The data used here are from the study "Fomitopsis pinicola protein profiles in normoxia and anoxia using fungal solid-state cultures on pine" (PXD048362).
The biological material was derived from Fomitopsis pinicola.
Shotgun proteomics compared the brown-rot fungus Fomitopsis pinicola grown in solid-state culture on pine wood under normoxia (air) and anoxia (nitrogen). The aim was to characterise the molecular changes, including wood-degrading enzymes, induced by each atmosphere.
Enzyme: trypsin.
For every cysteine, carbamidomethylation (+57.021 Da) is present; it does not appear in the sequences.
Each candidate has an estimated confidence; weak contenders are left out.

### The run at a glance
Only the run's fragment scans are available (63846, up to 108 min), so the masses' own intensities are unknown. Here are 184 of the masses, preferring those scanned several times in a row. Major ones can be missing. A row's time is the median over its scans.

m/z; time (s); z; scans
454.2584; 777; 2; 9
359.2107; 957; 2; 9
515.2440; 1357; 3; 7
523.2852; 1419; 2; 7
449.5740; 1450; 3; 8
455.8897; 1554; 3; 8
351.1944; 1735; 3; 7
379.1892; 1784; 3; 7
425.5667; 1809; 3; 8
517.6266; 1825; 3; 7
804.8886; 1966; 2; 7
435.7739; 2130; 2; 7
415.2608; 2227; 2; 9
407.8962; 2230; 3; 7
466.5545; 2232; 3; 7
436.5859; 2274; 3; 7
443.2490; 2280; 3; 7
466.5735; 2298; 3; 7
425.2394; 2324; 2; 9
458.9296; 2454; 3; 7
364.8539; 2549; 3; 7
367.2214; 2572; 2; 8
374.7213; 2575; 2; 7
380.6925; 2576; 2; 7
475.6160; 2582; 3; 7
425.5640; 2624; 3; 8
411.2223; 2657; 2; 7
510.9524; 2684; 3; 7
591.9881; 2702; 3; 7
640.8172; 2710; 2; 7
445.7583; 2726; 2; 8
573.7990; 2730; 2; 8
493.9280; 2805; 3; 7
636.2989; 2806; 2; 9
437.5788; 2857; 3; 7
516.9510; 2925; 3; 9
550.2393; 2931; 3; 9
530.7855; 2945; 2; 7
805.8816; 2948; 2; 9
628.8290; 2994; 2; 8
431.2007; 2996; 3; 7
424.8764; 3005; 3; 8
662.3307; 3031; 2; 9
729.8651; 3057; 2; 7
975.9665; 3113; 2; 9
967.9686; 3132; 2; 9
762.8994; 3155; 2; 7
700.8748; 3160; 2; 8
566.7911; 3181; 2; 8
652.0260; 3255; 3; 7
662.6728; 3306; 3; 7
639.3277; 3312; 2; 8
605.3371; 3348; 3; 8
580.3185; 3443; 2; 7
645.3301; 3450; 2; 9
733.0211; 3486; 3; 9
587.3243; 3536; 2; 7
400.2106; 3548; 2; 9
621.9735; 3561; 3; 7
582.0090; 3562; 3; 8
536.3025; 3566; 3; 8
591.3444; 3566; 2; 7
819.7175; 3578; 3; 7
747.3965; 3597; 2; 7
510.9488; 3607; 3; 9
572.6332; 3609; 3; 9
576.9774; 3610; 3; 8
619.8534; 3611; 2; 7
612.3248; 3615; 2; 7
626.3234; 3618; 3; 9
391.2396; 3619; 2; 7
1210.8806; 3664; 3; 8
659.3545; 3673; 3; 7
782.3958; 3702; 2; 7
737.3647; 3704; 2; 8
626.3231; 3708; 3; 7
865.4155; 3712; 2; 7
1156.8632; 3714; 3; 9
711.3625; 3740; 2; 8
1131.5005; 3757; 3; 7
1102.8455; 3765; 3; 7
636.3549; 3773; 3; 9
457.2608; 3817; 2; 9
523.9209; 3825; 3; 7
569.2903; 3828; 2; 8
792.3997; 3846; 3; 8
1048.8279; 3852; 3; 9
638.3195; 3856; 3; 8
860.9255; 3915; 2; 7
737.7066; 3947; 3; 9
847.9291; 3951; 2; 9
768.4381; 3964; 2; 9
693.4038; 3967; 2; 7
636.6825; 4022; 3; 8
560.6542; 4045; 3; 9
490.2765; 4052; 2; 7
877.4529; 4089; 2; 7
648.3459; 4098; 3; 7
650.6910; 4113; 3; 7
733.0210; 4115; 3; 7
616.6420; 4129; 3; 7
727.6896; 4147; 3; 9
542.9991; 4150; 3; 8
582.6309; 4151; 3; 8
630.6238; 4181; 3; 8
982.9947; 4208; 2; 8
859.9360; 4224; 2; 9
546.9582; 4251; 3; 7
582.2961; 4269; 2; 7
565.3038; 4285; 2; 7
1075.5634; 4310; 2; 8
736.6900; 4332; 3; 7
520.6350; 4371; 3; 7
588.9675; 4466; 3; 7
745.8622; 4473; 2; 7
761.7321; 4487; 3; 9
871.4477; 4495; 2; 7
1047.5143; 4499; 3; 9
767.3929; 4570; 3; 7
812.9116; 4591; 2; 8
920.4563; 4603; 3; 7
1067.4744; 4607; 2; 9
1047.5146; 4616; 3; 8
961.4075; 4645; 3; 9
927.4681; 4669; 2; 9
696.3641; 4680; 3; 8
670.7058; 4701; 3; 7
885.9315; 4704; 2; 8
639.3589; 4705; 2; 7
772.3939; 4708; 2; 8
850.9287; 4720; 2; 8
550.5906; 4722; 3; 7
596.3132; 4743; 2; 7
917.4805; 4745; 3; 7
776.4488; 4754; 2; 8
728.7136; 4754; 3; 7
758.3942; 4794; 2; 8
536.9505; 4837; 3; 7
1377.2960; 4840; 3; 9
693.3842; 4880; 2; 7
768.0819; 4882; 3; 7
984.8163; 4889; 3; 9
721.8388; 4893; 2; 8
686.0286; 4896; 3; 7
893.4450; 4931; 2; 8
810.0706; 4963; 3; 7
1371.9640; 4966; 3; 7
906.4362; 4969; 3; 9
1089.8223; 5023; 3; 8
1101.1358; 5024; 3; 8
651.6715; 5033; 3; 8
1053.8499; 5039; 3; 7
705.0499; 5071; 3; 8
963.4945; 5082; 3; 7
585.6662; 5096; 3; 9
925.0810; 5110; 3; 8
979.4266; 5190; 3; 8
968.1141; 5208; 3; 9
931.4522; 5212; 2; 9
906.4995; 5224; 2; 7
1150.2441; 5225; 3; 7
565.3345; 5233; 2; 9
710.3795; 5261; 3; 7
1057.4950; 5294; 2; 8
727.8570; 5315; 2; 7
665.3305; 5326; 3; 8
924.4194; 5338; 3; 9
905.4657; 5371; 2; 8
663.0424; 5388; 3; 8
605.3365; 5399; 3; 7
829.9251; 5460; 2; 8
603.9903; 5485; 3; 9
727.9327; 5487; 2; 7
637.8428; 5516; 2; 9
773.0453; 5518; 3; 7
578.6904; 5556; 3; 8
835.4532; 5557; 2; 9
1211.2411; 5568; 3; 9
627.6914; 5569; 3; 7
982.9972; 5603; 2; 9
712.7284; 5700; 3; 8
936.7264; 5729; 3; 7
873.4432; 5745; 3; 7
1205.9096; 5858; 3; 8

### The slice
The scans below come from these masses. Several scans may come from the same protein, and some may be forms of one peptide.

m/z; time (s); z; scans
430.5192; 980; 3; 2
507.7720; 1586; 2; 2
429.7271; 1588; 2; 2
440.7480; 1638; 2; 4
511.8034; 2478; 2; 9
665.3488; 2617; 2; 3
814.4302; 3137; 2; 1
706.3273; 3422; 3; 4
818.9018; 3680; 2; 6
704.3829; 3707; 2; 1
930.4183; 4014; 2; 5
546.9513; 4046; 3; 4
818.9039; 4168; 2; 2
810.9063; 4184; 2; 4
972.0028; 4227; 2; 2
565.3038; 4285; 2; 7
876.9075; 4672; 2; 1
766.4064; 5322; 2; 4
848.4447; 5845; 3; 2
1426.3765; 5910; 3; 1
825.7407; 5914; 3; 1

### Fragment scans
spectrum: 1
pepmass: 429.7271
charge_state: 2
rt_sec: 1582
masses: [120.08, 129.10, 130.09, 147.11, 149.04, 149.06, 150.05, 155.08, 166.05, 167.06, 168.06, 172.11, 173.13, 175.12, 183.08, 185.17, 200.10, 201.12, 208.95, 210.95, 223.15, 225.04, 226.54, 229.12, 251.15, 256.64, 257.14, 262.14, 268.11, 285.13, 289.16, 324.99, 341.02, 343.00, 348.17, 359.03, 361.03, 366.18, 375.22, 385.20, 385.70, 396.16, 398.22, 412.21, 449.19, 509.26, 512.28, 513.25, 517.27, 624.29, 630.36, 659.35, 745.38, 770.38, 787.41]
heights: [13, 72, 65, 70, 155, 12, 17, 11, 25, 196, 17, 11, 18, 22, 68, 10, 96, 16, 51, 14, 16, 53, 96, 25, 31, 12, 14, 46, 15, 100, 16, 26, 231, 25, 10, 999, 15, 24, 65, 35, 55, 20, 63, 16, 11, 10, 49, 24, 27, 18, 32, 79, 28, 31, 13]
Peak labels: 147.11 (y1 +K); 262.14 (y2 +D); 375.22 (y3 +L); 512.28 (y4 +H); 256.64 (y4 2+); 659.35 (y5 +F); 787.41 (y6 +Q); 200.10 (b2 +AQ); 129.10 (y1-H2O); 130.09 (y1-NH3); 770.38 (y6-NH3); 385.20 (y6-H2O 2+); 385.70 (y6-NH3 2+); 183.08 (b2-NH3); 172.11 (a2); 366.18 (int. HLD); 398.22 (int. FHL); 120.08 (immonium F)
Proposed peptide: AQFHLDK (0.99)

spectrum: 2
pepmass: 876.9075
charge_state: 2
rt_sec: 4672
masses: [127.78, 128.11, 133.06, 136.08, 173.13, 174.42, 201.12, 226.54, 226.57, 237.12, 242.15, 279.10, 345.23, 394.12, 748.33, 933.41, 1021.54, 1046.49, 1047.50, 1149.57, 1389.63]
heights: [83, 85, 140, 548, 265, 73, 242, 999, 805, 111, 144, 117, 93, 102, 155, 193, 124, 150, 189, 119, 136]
Peak labels: 133.06 (y1 +N); 748.33 (y6); 933.41 (y8 +NA); 1046.49 (y9 +L); 1389.63 (y12 +DDL); 201.12 (b2 +VT); 279.10 (y2-NH3); 394.12 (y3-NH3); 173.13 (a2); 136.08 (immonium Y); 1047.50 (y9 iso1)
Proposed peptide: VTYDDLLNAHISDYN (0.90)

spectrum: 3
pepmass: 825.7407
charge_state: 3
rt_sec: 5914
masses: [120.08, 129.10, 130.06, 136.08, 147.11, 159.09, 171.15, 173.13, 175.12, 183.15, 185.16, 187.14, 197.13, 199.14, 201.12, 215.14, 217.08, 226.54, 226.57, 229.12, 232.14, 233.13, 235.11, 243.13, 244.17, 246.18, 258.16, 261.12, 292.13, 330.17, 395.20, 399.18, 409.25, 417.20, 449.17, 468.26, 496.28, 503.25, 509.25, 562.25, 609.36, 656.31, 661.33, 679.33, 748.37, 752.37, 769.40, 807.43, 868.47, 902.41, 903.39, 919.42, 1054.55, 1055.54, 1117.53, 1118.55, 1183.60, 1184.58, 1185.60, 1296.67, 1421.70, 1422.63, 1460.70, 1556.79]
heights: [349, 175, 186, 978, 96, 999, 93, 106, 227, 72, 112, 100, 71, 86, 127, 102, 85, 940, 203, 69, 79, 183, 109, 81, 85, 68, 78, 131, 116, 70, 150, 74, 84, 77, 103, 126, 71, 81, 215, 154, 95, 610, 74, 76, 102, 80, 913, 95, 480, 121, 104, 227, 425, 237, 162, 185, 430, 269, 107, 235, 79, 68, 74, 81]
Peak labels: 175.12 (y1 +R); 232.14 (y2 +G); 395.20 (y3 +Y); 509.25 (y4 +N); 656.31 (y5 +F); 769.40 (y6 +L); 868.47 (y7 +V); 1054.55 (y8 +W); 1183.60 (y9 +E); 1296.67 (y10 +L); 1556.79 (y12 +PY); 748.37 (b7); 919.42 (b9 +GN); 752.37 (y6-NH3); 902.41 (b9-NH3); 215.14 (int. LE-CO); 233.13 (int. PY-CO); 235.11 (int. AY); 243.13 (int. LE); 261.12 (int. PY); 292.13 (int. YQ); 120.08 (immonium F); 136.08 (immonium Y); 159.09 (immonium W)
Proposed peptide: AAYQTNVGNPYLEWVLFNYGR (0.99)

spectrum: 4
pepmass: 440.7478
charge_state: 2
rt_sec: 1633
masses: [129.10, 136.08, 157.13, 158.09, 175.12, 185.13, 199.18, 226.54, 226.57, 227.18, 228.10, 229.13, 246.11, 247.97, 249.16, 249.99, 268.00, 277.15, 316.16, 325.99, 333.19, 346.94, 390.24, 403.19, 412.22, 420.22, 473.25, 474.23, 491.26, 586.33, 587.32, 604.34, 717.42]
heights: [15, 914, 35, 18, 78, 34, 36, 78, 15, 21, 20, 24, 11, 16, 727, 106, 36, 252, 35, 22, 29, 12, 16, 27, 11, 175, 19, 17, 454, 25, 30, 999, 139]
Peak labels: 175.12 (y1 +R); 333.19 (y3 +SA); 420.22 (y4 +S); 491.26 (y5 +A); 604.34 (y6 +L); 717.42 (y7 +L); 277.15 (b2 +YL); 390.24 (b3 +L); 158.09 (y1-NH3); 229.13 (y2-NH3); 316.16 (y3-NH3); 403.19 (y4-NH3); 473.25 (y5-H2O); 474.23 (y5-NH3); 586.33 (y6-H2O); 587.32 (y6-NH3); 249.16 (a2); 157.13 (int. LA-CO); 185.13 (int. LA); 199.18 (int. LL-CO); 227.18 (int. LL); 228.10 (int. ASS-H2O); 246.11 (int. ASS); 136.08 (immonium Y)
Proposed peptide: YLLASSAR (0.99)

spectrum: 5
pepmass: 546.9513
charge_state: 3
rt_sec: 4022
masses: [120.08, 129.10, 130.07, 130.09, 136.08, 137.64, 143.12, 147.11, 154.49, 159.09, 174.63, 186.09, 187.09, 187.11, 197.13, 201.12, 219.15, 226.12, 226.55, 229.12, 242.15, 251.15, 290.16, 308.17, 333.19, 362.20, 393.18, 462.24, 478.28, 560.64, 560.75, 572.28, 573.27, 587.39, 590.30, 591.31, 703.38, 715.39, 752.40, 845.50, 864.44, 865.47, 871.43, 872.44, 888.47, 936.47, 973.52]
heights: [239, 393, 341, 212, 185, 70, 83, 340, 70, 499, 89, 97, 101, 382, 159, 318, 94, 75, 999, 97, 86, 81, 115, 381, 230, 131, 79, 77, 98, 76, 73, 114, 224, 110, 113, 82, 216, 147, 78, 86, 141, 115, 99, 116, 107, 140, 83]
Peak labels: 147.11 (y1 +K); 333.19 (y2 +W); 462.24 (y3 +E); 590.30 (y4 +Q); 703.38 (y5 +L); 888.47 (y7 +GQ); 308.17 (b3 +GIH); 478.28 (b5 +IG); 936.47 (b9); 129.10 (y1-H2O); 130.09 (y1-NH3); 572.28 (y4-H2O); 573.27 (y4-NH3); 871.43 (y7-NH3); 290.16 (b3-H2O); 143.12 (a2); 159.09 (immonium W)
Proposed peptide: GIHIGSWGQLQEWK (0.99)

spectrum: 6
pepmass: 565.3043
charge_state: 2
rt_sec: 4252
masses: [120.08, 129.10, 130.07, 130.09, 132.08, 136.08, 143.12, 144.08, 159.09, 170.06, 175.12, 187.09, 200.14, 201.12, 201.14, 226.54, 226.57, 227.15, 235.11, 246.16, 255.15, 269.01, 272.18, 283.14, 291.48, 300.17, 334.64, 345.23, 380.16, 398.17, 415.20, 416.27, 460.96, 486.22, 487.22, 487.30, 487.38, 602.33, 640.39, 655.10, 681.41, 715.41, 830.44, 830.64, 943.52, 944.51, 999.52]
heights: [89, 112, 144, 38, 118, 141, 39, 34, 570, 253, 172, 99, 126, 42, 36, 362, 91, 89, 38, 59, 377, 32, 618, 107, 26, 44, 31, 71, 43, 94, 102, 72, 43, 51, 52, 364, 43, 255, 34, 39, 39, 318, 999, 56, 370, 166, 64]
Peak labels: 175.12 (y1 +R); 246.16 (y2 +A); 345.23 (y3 +V); 416.27 (y4 +A); 487.30 (y5 +A); 602.33 (y6 +D); 715.41 (y7 +L); 830.44 (y8 +D); 943.52 (y9 +L); 300.17 (b2 +WL); 415.20 (b3 +D); 272.18 (a2); 159.09 (immonium W)
Proposed peptide: WLDLDAAVAR (0.99)

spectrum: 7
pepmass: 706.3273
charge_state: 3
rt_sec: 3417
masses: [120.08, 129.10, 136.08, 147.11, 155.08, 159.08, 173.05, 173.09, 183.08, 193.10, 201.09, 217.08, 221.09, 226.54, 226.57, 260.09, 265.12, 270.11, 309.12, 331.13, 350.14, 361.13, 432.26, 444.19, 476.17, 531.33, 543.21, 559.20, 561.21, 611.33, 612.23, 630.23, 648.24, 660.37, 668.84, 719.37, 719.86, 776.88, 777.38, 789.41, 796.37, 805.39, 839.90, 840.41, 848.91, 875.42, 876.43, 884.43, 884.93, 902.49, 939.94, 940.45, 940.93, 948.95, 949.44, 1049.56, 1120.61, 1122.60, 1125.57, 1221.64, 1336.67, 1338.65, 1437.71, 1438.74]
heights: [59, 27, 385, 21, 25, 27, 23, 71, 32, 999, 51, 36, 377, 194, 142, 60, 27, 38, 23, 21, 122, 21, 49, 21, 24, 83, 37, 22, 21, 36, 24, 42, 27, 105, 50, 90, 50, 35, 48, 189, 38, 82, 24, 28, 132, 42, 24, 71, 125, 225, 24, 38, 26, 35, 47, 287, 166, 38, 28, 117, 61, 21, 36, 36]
Peak labels: 147.11 (y1 +K); 432.26 (y3 +RE); 531.33 (y4 +V); 660.37 (y5 +E); 789.41 (y6 +E); 902.49 (y7 +L); 1049.56 (y8 +F); 1120.61 (y9 +A); 1221.64 (y10 +T); 611.33 (y10 2+); 1336.67 (y11 +D); 668.84 (y11 2+); 1437.71 (y12 +T); 719.37 (y12 2+); 776.88 (y13 2+ +D); 805.39 (y14 2+ +G); 848.91 (y15 2+ +S); 884.43 (y16 2+ +A); 948.95 (y17 2+ +E); 221.09 (b2 +GY); 350.14 (b3 +E); 129.10 (y1-H2O); 796.37 (y14-H2O 2+); 839.90 (y15-H2O 2+); 875.42 (y16-H2O 2+); 939.94 (y17-H2O 2+); 940.45 (y17-NH3 2+); 193.10 (a2); 155.08 (int. TA-H2O); 159.08 (int. AS); 173.05 (int. GD); 173.09 (int. TA); 183.08 (int. EA-H2O); 201.09 (int. EA); 217.08 (int. DT); 260.09 (int. SGD); 331.13 (int. ASGD); 361.13 (int. SGDT); 120.08 (immonium F); 136.08 (immonium Y); 884.93 (y16 2+ iso1); 949.44 (y17 2+ iso1)
Proposed peptide: GYEASGDTDTAFLEEVREK (0.99)

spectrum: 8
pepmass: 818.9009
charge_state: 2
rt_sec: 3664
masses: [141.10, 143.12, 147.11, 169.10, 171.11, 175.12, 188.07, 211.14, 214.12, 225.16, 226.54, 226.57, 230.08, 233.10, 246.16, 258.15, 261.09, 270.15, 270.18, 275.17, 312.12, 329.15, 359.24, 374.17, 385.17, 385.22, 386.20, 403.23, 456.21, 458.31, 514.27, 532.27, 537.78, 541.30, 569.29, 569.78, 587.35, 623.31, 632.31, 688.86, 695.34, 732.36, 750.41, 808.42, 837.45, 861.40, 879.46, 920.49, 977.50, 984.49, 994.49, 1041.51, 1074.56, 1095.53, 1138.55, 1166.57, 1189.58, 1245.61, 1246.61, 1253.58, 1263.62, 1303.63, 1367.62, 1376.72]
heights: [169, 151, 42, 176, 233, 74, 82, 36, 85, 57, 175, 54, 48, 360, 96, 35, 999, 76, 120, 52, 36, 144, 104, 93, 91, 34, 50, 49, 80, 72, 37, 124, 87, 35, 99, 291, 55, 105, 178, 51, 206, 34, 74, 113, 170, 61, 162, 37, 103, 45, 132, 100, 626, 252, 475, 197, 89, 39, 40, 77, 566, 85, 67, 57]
Peak labels: 175.12 (y1 +R); 246.16 (y2 +A); 359.24 (y3 +L); 458.31 (y4 +V); 587.35 (y5 +E); 750.41 (y6 +Y); 837.45 (y7 +S); 984.49 (y8 +M(ox)); 1041.51 (y9 +G); 1138.55 (y10 +P); 569.78 (y10 2+); 1253.58 (y11 +D); 1367.62 (y12 +N); 171.11 (b2 +GL); 270.18 (b3 +V); 920.49 (y8-CH4SO); 977.50 (y9-CH4SO); 1074.56 (y10-CH4SO); 537.78 (y10-CH4SO 2+); 1189.58 (y11-CH4SO); 1303.63 (y12-CH4SO); 143.12 (a2); 329.15 (int. VND)
Proposed peptide: GLVNDPGM(ox)SYEVLAR (0.99)
Looks chimeric with: MELPATDALYEQQK, charge 2, m/z 818.90; its peaks: 147.11 (y1); 261.09 (b2); 275.17 (y2); 374.17 (b3); 403.23 (y3); 532.27 (y4); 695.34 (y5); 808.42 (y6); 879.46 (y7); 994.49 (y8); 1095.53 (y9); 1166.57 (y10); 1263.62 (y11); 1376.72 (y12)

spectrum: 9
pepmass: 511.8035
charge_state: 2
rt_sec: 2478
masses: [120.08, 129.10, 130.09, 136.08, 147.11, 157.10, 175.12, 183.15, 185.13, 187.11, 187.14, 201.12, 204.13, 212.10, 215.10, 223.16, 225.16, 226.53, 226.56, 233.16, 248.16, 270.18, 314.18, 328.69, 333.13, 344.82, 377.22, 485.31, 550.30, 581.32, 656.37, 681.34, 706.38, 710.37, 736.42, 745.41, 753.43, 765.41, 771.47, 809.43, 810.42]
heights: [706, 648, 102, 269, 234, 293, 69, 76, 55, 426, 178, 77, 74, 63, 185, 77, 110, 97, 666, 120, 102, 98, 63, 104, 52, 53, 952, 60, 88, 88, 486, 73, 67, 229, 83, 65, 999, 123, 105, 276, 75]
Peak labels: 147.11 (y1 +K); 204.13 (y2 +G); 656.37 (y6); 328.69 (y6 2+); 753.43 (y7 +P); 377.22 (y7 2+); 157.10 (b2 +GV); 270.18 (b3 +L); 130.09 (y1-NH3); 187.11 (y2-NH3); 129.10 (a2); 212.10 (int. PN)
Proposed peptide: GVLPPNLQGK (0.99)

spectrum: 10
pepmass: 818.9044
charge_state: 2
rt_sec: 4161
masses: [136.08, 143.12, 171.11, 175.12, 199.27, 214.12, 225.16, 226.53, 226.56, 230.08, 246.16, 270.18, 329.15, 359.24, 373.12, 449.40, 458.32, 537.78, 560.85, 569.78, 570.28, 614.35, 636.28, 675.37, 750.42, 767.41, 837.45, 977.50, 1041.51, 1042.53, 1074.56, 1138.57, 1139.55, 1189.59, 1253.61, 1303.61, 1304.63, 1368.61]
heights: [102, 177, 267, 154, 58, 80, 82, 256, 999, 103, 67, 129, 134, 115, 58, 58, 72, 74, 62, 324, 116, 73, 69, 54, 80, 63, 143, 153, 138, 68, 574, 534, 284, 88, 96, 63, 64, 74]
Same precursor as scan 8, but 8 min later. The peaks in common include that scan's y3, y4, y6, y7, y9, y10, y10 2+ and y11.
Peak labels: 175.12 (y1 +R); 246.16 (y2 +A); 359.24 (y3 +L); 458.32 (y4 +V); 750.42 (y6 +YE); 837.45 (y7 +S); 1041.51 (y9 +GM(ox)); 1138.57 (y10 +P); 569.78 (y10 2+); 1253.61 (y11 +D); 171.11 (b2 +GL); 270.18 (b3 +V); 977.50 (y9-CH4SO); 1074.56 (y10-CH4SO); 1189.59 (y11-CH4SO); 143.12 (a2); 329.15 (int. VND); 136.08 (immonium Y)
Proposed peptide: GLVNDPGM(ox)SYEVLAR (0.99)

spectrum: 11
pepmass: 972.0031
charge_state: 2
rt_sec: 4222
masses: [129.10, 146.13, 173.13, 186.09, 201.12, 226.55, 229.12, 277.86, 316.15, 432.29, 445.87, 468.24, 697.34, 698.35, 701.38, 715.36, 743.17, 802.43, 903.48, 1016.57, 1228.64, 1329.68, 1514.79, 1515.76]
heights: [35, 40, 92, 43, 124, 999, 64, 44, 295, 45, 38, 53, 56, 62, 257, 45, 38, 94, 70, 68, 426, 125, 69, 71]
Peak labels: 701.38 (y6); 802.43 (y7 +T); 903.48 (y8 +T); 1016.57 (y9 +L); 1228.64 (y11 +PD); 1329.68 (y12 +T); 1514.79 (y14 +GQ); 201.12 (b2 +SL); 316.15 (b3 +D); 715.36 (b7); 129.10 (y1-H2O); 468.24 (b5-H2O); 697.34 (b7-H2O); 698.35 (b7-NH3); 173.13 (a2); 186.09 (int. GQ); 229.12 (int. LD)
Proposed peptide: SLDLGQTPDLTTPTDQLK (0.99)

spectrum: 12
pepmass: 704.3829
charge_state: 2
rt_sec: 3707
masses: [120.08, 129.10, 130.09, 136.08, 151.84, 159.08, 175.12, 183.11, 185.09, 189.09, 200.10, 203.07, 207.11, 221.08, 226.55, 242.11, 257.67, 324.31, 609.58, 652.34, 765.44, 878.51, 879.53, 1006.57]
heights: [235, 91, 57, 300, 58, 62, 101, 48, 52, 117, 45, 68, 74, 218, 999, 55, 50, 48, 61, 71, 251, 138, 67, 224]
Peak labels: 175.12 (y1 +R); 652.34 (y5); 765.44 (y6 +L); 878.51 (y7 +I); 1006.57 (y8 +Q); 136.08 (immonium Y)
Proposed peptide: GATTAQILYNISR (0.90)

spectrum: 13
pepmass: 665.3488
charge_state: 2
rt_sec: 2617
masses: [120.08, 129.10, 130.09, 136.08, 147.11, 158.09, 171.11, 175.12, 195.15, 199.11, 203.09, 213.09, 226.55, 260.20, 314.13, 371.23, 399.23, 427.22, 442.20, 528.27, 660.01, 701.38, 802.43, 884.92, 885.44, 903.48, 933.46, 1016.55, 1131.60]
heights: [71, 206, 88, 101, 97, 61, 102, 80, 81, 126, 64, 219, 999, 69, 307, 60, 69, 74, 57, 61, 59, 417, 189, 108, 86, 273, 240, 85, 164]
Relative to scan 11, the neutral mass is about 613.31 Da lighter. The peaks in common include scan 11's y6, y7 and y8.
Peak labels: 147.11 (y1 +K); 260.20 (y2 +L); 701.38 (y6); 802.43 (y7 +T); 903.48 (y8 +T); 1131.60 (y10 +DL); 199.11 (b2 +TP); 314.13 (b3 +D); 427.22 (b4 +L); 528.27 (b5 +T); 129.10 (y1-H2O); 130.09 (y1-NH3); 371.23 (y3-NH3); 171.11 (a2); 399.23 (a4); 213.09 (int. PD)
Proposed peptide: TPDLTTPTDQLK (0.99)

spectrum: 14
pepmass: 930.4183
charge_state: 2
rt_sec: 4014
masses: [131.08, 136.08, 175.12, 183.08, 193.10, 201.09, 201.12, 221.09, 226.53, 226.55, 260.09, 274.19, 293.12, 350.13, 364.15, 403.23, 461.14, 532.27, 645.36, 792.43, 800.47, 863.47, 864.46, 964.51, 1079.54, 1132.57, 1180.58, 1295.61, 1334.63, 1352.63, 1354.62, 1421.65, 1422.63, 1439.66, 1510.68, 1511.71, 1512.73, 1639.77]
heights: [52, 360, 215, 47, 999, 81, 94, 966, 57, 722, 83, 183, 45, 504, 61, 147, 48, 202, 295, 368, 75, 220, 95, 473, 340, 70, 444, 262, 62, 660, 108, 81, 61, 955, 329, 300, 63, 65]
Compared with scan 7, the neutral mass is about 257.14 Da lighter. The peaks in common include scan 7's b2 and b3. Moved by the same mass: scan 7's y3 to 175.12 (y1 here), y4 to 274.19 (y2 here), y5 to 403.23 (y3 here), y6 to 532.27 (y4 here), y7 to 645.36 (y5 here).
Peak labels: 175.12 (y1 +R); 274.19 (y2 +V); 403.23 (y3 +E); 532.27 (y4 +E); 645.36 (y5 +L); 792.43 (y6 +F); 863.47 (y7 +A); 964.51 (y8 +T); 1079.54 (y9 +D); 1180.58 (y10 +T); 1295.61 (y11 +D); 1352.63 (y12 +G); 1439.66 (y13 +S); 221.09 (b2 +GY); 350.13 (b3 +E); 1334.63 (y12-H2O); 1421.65 (y13-H2O); 1422.63 (y13-NH3); 193.10 (a2); 183.08 (int. EA-H2O); 201.09 (int. EA); 260.09 (int. SGD); 293.12 (int. YE); 364.15 (int. YEA); 136.08 (immonium Y)
Proposed peptide: GYEASGDTDTAFLEEVR (0.99)

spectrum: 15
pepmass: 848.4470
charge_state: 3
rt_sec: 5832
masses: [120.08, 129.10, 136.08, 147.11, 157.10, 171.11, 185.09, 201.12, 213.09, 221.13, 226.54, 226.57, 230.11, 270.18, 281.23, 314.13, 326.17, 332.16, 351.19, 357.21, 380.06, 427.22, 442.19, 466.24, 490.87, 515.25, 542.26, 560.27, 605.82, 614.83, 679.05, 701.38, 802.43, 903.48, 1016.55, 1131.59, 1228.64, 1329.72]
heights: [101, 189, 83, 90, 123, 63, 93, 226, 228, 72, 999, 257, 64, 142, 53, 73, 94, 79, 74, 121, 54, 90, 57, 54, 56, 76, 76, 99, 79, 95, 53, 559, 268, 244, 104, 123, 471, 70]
Against scan 11, this peptide measures about 600.33 Da heavier. The peaks in common include scan 11's y6, y7, y8, y9 and y11.
Peak labels: 147.11 (y1 +K); 701.38 (y6); 351.19 (y6 2+); 802.43 (y7 +T); 903.48 (y8 +T); 1016.55 (y9 +L); 1131.59 (y10 +D); 1228.64 (y11 +P); 614.83 (y11 2+); 157.10 (b2 +GV); 270.18 (b3 +I); 357.21 (b4 +S); 605.82 (y11-H2O 2+); 129.10 (a2); 171.11 (int. LG); 185.09 (int. SP); 201.12 (int. IS); 213.09 (int. PD); 230.11 (int. QT); 314.13 (int. TPD); 326.17 (int. PDL); 332.16 (int. SPF); 442.19 (int. QTPD); 560.27 (int. PFSLD); 120.08 (immonium F)
Proposed peptide: GVISPFSLDLGQTPDLTTPTDQLK (0.90)

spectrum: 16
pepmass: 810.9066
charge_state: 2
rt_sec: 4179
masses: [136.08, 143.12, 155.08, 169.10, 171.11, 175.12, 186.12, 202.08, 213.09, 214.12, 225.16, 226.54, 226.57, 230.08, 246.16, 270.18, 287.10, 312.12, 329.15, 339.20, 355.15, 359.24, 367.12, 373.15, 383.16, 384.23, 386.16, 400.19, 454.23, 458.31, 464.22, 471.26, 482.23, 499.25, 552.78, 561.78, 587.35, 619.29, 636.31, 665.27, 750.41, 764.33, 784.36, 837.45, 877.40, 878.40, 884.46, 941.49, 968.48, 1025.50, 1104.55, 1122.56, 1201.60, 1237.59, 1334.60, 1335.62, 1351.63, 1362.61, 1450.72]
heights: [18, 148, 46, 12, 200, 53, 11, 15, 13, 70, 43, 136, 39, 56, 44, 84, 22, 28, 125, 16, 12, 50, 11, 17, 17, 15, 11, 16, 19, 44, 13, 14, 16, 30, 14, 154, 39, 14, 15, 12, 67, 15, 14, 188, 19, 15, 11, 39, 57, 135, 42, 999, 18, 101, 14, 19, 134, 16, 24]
Against scan 8, the neutral mass is about 15.99 Da lighter. Shared peaks include that scan's b3, y1, y2, y3, y4, y5, y6 and y7. Shifted by that mass, divided by the ion's charge: scan 8's y8 to 968.48, y9 to 1025.50, y10 to 1122.56, y10 2+ to 561.78, y11 to 1237.59.
Peak labels: 175.12 (y1 +R); 246.16 (y2 +A); 359.24 (y3 +L); 458.31 (y4 +V); 587.35 (y5 +E); 750.41 (y6 +Y); 837.45 (y7 +S); 968.48 (y8 +M); 1025.50 (y9 +G); 1122.56 (y10 +P); 561.78 (y10 2+); 1237.59 (y11 +D); 619.29 (y11 2+); 1351.63 (y12 +N); 1450.72 (y13 +V); 171.11 (b2 +GL); 270.18 (b3 +V); 384.23 (b4 +N); 499.25 (b5 +D); 784.36 (b8 +PGM); 1104.55 (y10-H2O); 552.78 (y10-H2O 2+); 1334.60 (y12-NH3); 482.23 (b5-NH3); 636.31 (b7-NH3); 143.12 (a2); 155.08 (int. PG); 186.12 (int. VN-CO); 202.08 (int. ND-CO); 213.09 (int. DP); 214.12 (int. VN); 230.08 (int. ND); 329.15 (int. VND); 373.15 (int. PGMS); 136.08 (immonium Y)
Proposed peptide: GLVNDPGMSYEVLAR (0.99)

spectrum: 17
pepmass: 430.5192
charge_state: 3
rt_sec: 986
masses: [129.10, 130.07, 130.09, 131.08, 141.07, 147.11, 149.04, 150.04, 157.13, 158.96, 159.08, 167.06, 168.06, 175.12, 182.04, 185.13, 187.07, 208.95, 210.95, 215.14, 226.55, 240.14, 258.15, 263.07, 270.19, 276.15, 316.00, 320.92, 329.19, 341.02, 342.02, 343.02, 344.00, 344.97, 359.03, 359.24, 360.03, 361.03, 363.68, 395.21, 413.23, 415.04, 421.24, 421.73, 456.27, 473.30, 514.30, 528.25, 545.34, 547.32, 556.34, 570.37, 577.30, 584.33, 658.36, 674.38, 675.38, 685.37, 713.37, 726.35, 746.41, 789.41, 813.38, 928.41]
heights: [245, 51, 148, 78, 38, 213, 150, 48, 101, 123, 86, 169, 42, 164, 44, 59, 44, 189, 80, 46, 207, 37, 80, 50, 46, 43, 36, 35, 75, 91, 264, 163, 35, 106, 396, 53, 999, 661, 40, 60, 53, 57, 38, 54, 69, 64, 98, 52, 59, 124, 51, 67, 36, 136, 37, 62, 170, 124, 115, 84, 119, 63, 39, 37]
Peak labels: 175.12 (y1 +R); 413.23 (y3 +TH); 528.25 (y4 +D); 726.35 (y6 +PT); 363.68 (y6 2+); 813.38 (y7 +S); 928.41 (y8 +D); 395.21 (y3-H2O)
Proposed peptide: VDM(ox)DSPTDTHR (0.90)

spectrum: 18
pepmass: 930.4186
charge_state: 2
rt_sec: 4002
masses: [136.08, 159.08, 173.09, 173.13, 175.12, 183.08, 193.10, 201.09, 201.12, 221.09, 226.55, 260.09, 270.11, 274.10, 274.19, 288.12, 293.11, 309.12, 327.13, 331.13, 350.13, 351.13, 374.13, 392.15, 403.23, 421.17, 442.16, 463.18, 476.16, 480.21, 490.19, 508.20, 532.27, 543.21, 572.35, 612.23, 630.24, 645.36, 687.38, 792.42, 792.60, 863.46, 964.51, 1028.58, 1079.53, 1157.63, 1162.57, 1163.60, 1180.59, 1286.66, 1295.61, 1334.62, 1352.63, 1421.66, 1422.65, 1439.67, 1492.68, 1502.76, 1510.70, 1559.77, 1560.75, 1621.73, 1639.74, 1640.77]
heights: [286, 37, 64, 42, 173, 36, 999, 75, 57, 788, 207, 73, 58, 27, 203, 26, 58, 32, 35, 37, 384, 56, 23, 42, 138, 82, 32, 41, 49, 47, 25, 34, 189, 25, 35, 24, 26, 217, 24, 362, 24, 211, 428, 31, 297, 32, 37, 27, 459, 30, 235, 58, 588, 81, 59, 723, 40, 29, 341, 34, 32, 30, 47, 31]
Same precursor as scan 14 and at about the same time. The peaks in common include scan 14's y6, y7, y8, y9, y10, y11, y12 and y13.
Peak labels: 175.12 (y1 +R); 274.19 (y2 +V); 403.23 (y3 +E); 532.27 (y4 +E); 645.36 (y5 +L); 792.42 (y6 +F); 863.46 (y7 +A); 964.51 (y8 +T); 1079.53 (y9 +D); 1180.59 (y10 +T); 1295.61 (y11 +D); 1352.63 (y12 +G); 1439.67 (y13 +S); 1510.70 (y14 +A); 1639.74 (y15 +E); 221.09 (b2 +GY); 350.13 (b3 +E); 421.17 (b4 +A); 508.20 (b5 +S); 1162.57 (y10-H2O); 1334.62 (y12-H2O); 1421.66 (y13-H2O); 1422.65 (y13-NH3); 1492.68 (y14-H2O); 1621.73 (y15-H2O); 193.10 (a2); 480.21 (a5); 159.08 (int. AS); 173.09 (int. TA); 183.08 (int. EA-H2O); 201.09 (int. EA); 260.09 (int. SGD); 270.11 (int. EAS-H2O); 274.10 (int. GDT); 288.12 (int. EAS); 293.11 (int. YE); 331.13 (int. ASGD); 136.08 (immonium Y)
Proposed peptide: GYEASGDTDTAFLEEVR (0.99)

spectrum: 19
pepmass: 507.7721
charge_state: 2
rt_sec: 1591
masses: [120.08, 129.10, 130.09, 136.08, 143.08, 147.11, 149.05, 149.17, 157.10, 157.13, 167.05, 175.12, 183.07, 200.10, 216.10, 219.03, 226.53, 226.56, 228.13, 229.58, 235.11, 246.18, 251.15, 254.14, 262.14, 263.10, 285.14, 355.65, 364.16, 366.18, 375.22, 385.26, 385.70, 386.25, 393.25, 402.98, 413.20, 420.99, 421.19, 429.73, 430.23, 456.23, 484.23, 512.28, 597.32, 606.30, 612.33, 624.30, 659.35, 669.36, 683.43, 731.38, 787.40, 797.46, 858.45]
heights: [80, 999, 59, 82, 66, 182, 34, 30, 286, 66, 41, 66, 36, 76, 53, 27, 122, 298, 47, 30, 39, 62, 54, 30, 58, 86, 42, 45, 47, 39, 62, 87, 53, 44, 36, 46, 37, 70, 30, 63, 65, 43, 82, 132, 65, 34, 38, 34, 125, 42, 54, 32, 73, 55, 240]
Compared with scan 1, this peptide measures about 156.09 Da heavier. The peaks in common include that scan's y1, y2, y3, y4, y5 and y6.
Peak labels: 147.11 (y1 +K); 262.14 (y2 +D); 375.22 (y3 +L); 512.28 (y4 +H); 659.35 (y5 +F); 787.40 (y6 +Q); 858.45 (y7 +A); 429.73 (y7 2+); 157.10 (b2 +GV); 228.13 (b3 +A); 130.09 (y1-NH3); 385.70 (y6-NH3 2+); 129.10 (a2); 200.10 (int. AQ); 251.15 (int. HL); 285.14 (int. FH); 366.18 (int. HLD); 413.20 (int. QFH); 484.23 (int. AQFH); 120.08 (immonium F); 430.23 (y7 2+ iso1)
Proposed peptide: GVAQFHLDK (0.99)

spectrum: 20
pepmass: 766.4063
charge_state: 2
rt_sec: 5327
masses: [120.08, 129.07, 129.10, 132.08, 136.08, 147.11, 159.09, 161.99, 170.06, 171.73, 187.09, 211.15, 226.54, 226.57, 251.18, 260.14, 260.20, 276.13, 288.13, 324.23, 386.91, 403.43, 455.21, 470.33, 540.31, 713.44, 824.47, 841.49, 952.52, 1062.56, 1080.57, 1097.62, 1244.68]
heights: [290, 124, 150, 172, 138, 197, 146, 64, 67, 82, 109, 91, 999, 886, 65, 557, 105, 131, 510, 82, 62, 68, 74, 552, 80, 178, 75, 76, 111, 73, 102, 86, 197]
Peak labels: 147.11 (y1 +K); 260.20 (y2 +L); 470.33 (y4 +PL); 713.44 (y6 +GW); 841.49 (y7 +Q); 1097.62 (y9 +QQ); 1244.68 (y10 +F); 288.13 (b2 +TW); 129.10 (y1-H2O); 824.47 (y7-NH3); 952.52 (y8-NH3); 1080.57 (y9-NH3); 260.14 (a2); 211.15 (int. PL); 276.13 (int. FQ); 324.23 (int. PLL); 120.08 (immonium F); 159.09 (immonium W)
Proposed peptide: TWFQQQGWPLLK (0.99)

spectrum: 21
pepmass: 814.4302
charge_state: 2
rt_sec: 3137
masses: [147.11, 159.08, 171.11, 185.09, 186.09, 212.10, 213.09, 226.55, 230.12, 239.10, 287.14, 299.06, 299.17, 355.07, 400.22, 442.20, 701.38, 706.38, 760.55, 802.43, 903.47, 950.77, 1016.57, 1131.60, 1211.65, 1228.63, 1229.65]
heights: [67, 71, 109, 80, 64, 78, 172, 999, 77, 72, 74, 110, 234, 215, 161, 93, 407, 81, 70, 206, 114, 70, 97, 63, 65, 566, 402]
Relative to scan 13, this peptide measures about 298.16 Da heavier. Shared peaks include that scan's y1, y6, y7, y8 and y10.
Peak labels: 147.11 (y1 +K); 701.38 (y6); 802.43 (y7 +T); 903.47 (y8 +T); 1016.57 (y9 +L); 1131.60 (y10 +D); 1228.63 (y11 +P); 171.11 (b2 +LG); 299.17 (b3 +Q); 400.22 (b4 +T); 185.09 (int. PD-CO); 186.09 (int. GQ); 212.10 (int. QT-H2O); 213.09 (int. PD); 230.12 (int. QT); 287.14 (int. GQT); 442.20 (int. QTPD)
Proposed peptide: LGQTPDLTTPTDQLK (0.99)

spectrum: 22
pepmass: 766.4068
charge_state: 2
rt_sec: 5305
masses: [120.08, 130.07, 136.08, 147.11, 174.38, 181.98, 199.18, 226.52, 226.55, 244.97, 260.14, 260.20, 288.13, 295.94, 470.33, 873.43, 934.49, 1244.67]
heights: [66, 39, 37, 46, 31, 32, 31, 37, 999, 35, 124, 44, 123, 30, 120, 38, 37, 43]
The same precursor as scan 20 and at about the same time. Recurring here: scan 20's b2, y1, y2, y4 and y10.
Peak labels: 147.11 (y1 +K); 260.20 (y2 +L); 470.33 (y4 +PL); 1244.67 (y10); 288.13 (b2 +TW); 260.14 (a2); 120.08 (immonium F)
Proposed peptide: TWFQQQGWPLLK (0.90)

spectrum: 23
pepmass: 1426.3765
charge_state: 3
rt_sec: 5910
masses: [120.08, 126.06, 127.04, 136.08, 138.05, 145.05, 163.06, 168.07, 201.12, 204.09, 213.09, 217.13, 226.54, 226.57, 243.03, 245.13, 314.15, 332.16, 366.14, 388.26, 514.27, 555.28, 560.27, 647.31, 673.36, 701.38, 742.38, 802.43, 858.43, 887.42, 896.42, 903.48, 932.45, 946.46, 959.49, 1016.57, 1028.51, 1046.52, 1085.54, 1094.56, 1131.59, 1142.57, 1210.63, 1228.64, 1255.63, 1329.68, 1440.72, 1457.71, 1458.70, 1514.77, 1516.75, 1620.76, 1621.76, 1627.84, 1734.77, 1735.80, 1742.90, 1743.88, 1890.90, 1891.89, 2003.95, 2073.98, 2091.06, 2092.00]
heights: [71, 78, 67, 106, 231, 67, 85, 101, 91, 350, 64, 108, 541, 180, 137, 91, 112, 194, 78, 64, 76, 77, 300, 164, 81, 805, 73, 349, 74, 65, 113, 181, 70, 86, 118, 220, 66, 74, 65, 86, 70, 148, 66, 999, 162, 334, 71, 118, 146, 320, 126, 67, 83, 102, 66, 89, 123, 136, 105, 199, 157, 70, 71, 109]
Compared with scan 15, the neutral mass is about 1733.79 Da heavier. The peaks in common include that scan's y6, y7, y8, y9, y10 and y11. Moved by the same mass: scan 15's b2 to 1890.90 (b17 here), b3 to 2003.95 (b18 here).
Peak labels: 388.26 (y3 +QLK); 701.38 (y6 +PTD); 802.43 (y7 +T); 903.48 (y8 +T); 1016.57 (y9 +L); 1131.59 (y10 +D); 1228.64 (y11 +P); 1329.68 (y12 +T); 1514.77 (y14 +GQ); 1627.84 (y15 +L); 1742.90 (y16 +D); 201.12 (b2 +VT); 1142.57 (b10); 1255.63 (b11 +I); 1457.71 (b13 +SD); 1620.76 (b14 +Y); 1734.77 (b15 +N); 896.42 (b16 2+ +G); 1890.90 (b17 +V); 2003.95 (b18 +I); 1210.63 (y11-H2O); 1440.72 (y13-NH3); 887.42 (b16-H2O 2+); 2073.98 (b19-NH3); 1085.54 (b20-H2O 2+); 1516.75 (b28-NH3 2+); 213.09 (int. PD); 217.13 (int. PF-CO); 245.13 (int. PF); 314.15 (int. SPF-H2O); 332.16 (int. SPF); 560.27 (int. PFSLD); 673.36 (int. PFSLDL); 120.08 (immonium F); 136.08 (immonium Y); 1458.70 (b13 iso1); 1621.76 (b14 iso1)
Proposed peptide: VTYDDLLNAHISDYNGVISPFSLDLGQTPDLTTPTDQLK (0.99)

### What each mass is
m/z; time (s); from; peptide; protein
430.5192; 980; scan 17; VDM(ox)DSPTDTHR; Uncharacterized protein (S8F960)
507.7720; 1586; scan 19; GVAQFHLDK; Uncharacterized protein (S8F960)
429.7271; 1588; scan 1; AQFHLDK; Uncharacterized protein (S8F960)
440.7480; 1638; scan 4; YLLASSAR; Uncharacterized protein (S8F960)
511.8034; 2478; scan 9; GVLPPNLQGK; Uncharacterized protein (S8F960)
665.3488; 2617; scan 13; TPDLTTPTDQLK; Uncharacterized protein (S8F960)
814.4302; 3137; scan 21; LGQTPDLTTPTDQLK; Uncharacterized protein (S8F960)
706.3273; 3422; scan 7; GYEASGDTDTAFLEEVREK; Uncharacterized protein (S8F960)
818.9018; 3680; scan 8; GLVNDPGM(ox)SYEVLAR; Uncharacterized protein (S8F960)
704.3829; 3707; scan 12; GATTAQILYNISR; Uncharacterized protein (S8F960)
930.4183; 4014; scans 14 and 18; GYEASGDTDTAFLEEVR; Uncharacterized protein (S8F960)
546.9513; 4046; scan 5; GIHIGSWGQLQEWK; Uncharacterized protein (S8F960)
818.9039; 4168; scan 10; GLVNDPGM(ox)SYEVLAR; Uncharacterized protein (S8F960)
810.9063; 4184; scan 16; GLVNDPGMSYEVLAR; Uncharacterized protein (S8F960)
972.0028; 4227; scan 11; SLDLGQTPDLTTPTDQLK; Uncharacterized protein (S8F960)
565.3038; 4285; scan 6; WLDLDAAVAR; Uncharacterized protein (S8F960)
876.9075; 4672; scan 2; VTYDDLLNAHISDYN; Uncharacterized protein (S8F960)
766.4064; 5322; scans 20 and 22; TWFQQQGWPLLK; Uncharacterized protein (S8F960)
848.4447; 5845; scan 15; GVISPFSLDLGQTPDLTTPTDQLK; Uncharacterized protein (S8F960)
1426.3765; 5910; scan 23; VTYDDLLNAHISDYNGVISPFSLDLGQTPDLTTPTDQLK; Uncharacterized protein (S8F960)
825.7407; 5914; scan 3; AAYQTNVGNPYLEWVLFNYGR; Uncharacterized protein (S8F960)

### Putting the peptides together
- Scans 1, 2, 3, 4, 5, 6, 7, 8, 9, 10, 11, 12, 13, 14, 15, 16, 17, 18, 19, 20, 21, 22 and 23: 19 peptides of Uncharacterized protein (FOMPIDRAFT_124342, S8F960, Fomitopsis schrenkii). These scans cover residues 170-179, 245-259, 331-408, 455-467, 515-535, 581-599 and 606-630 of its 842 residues.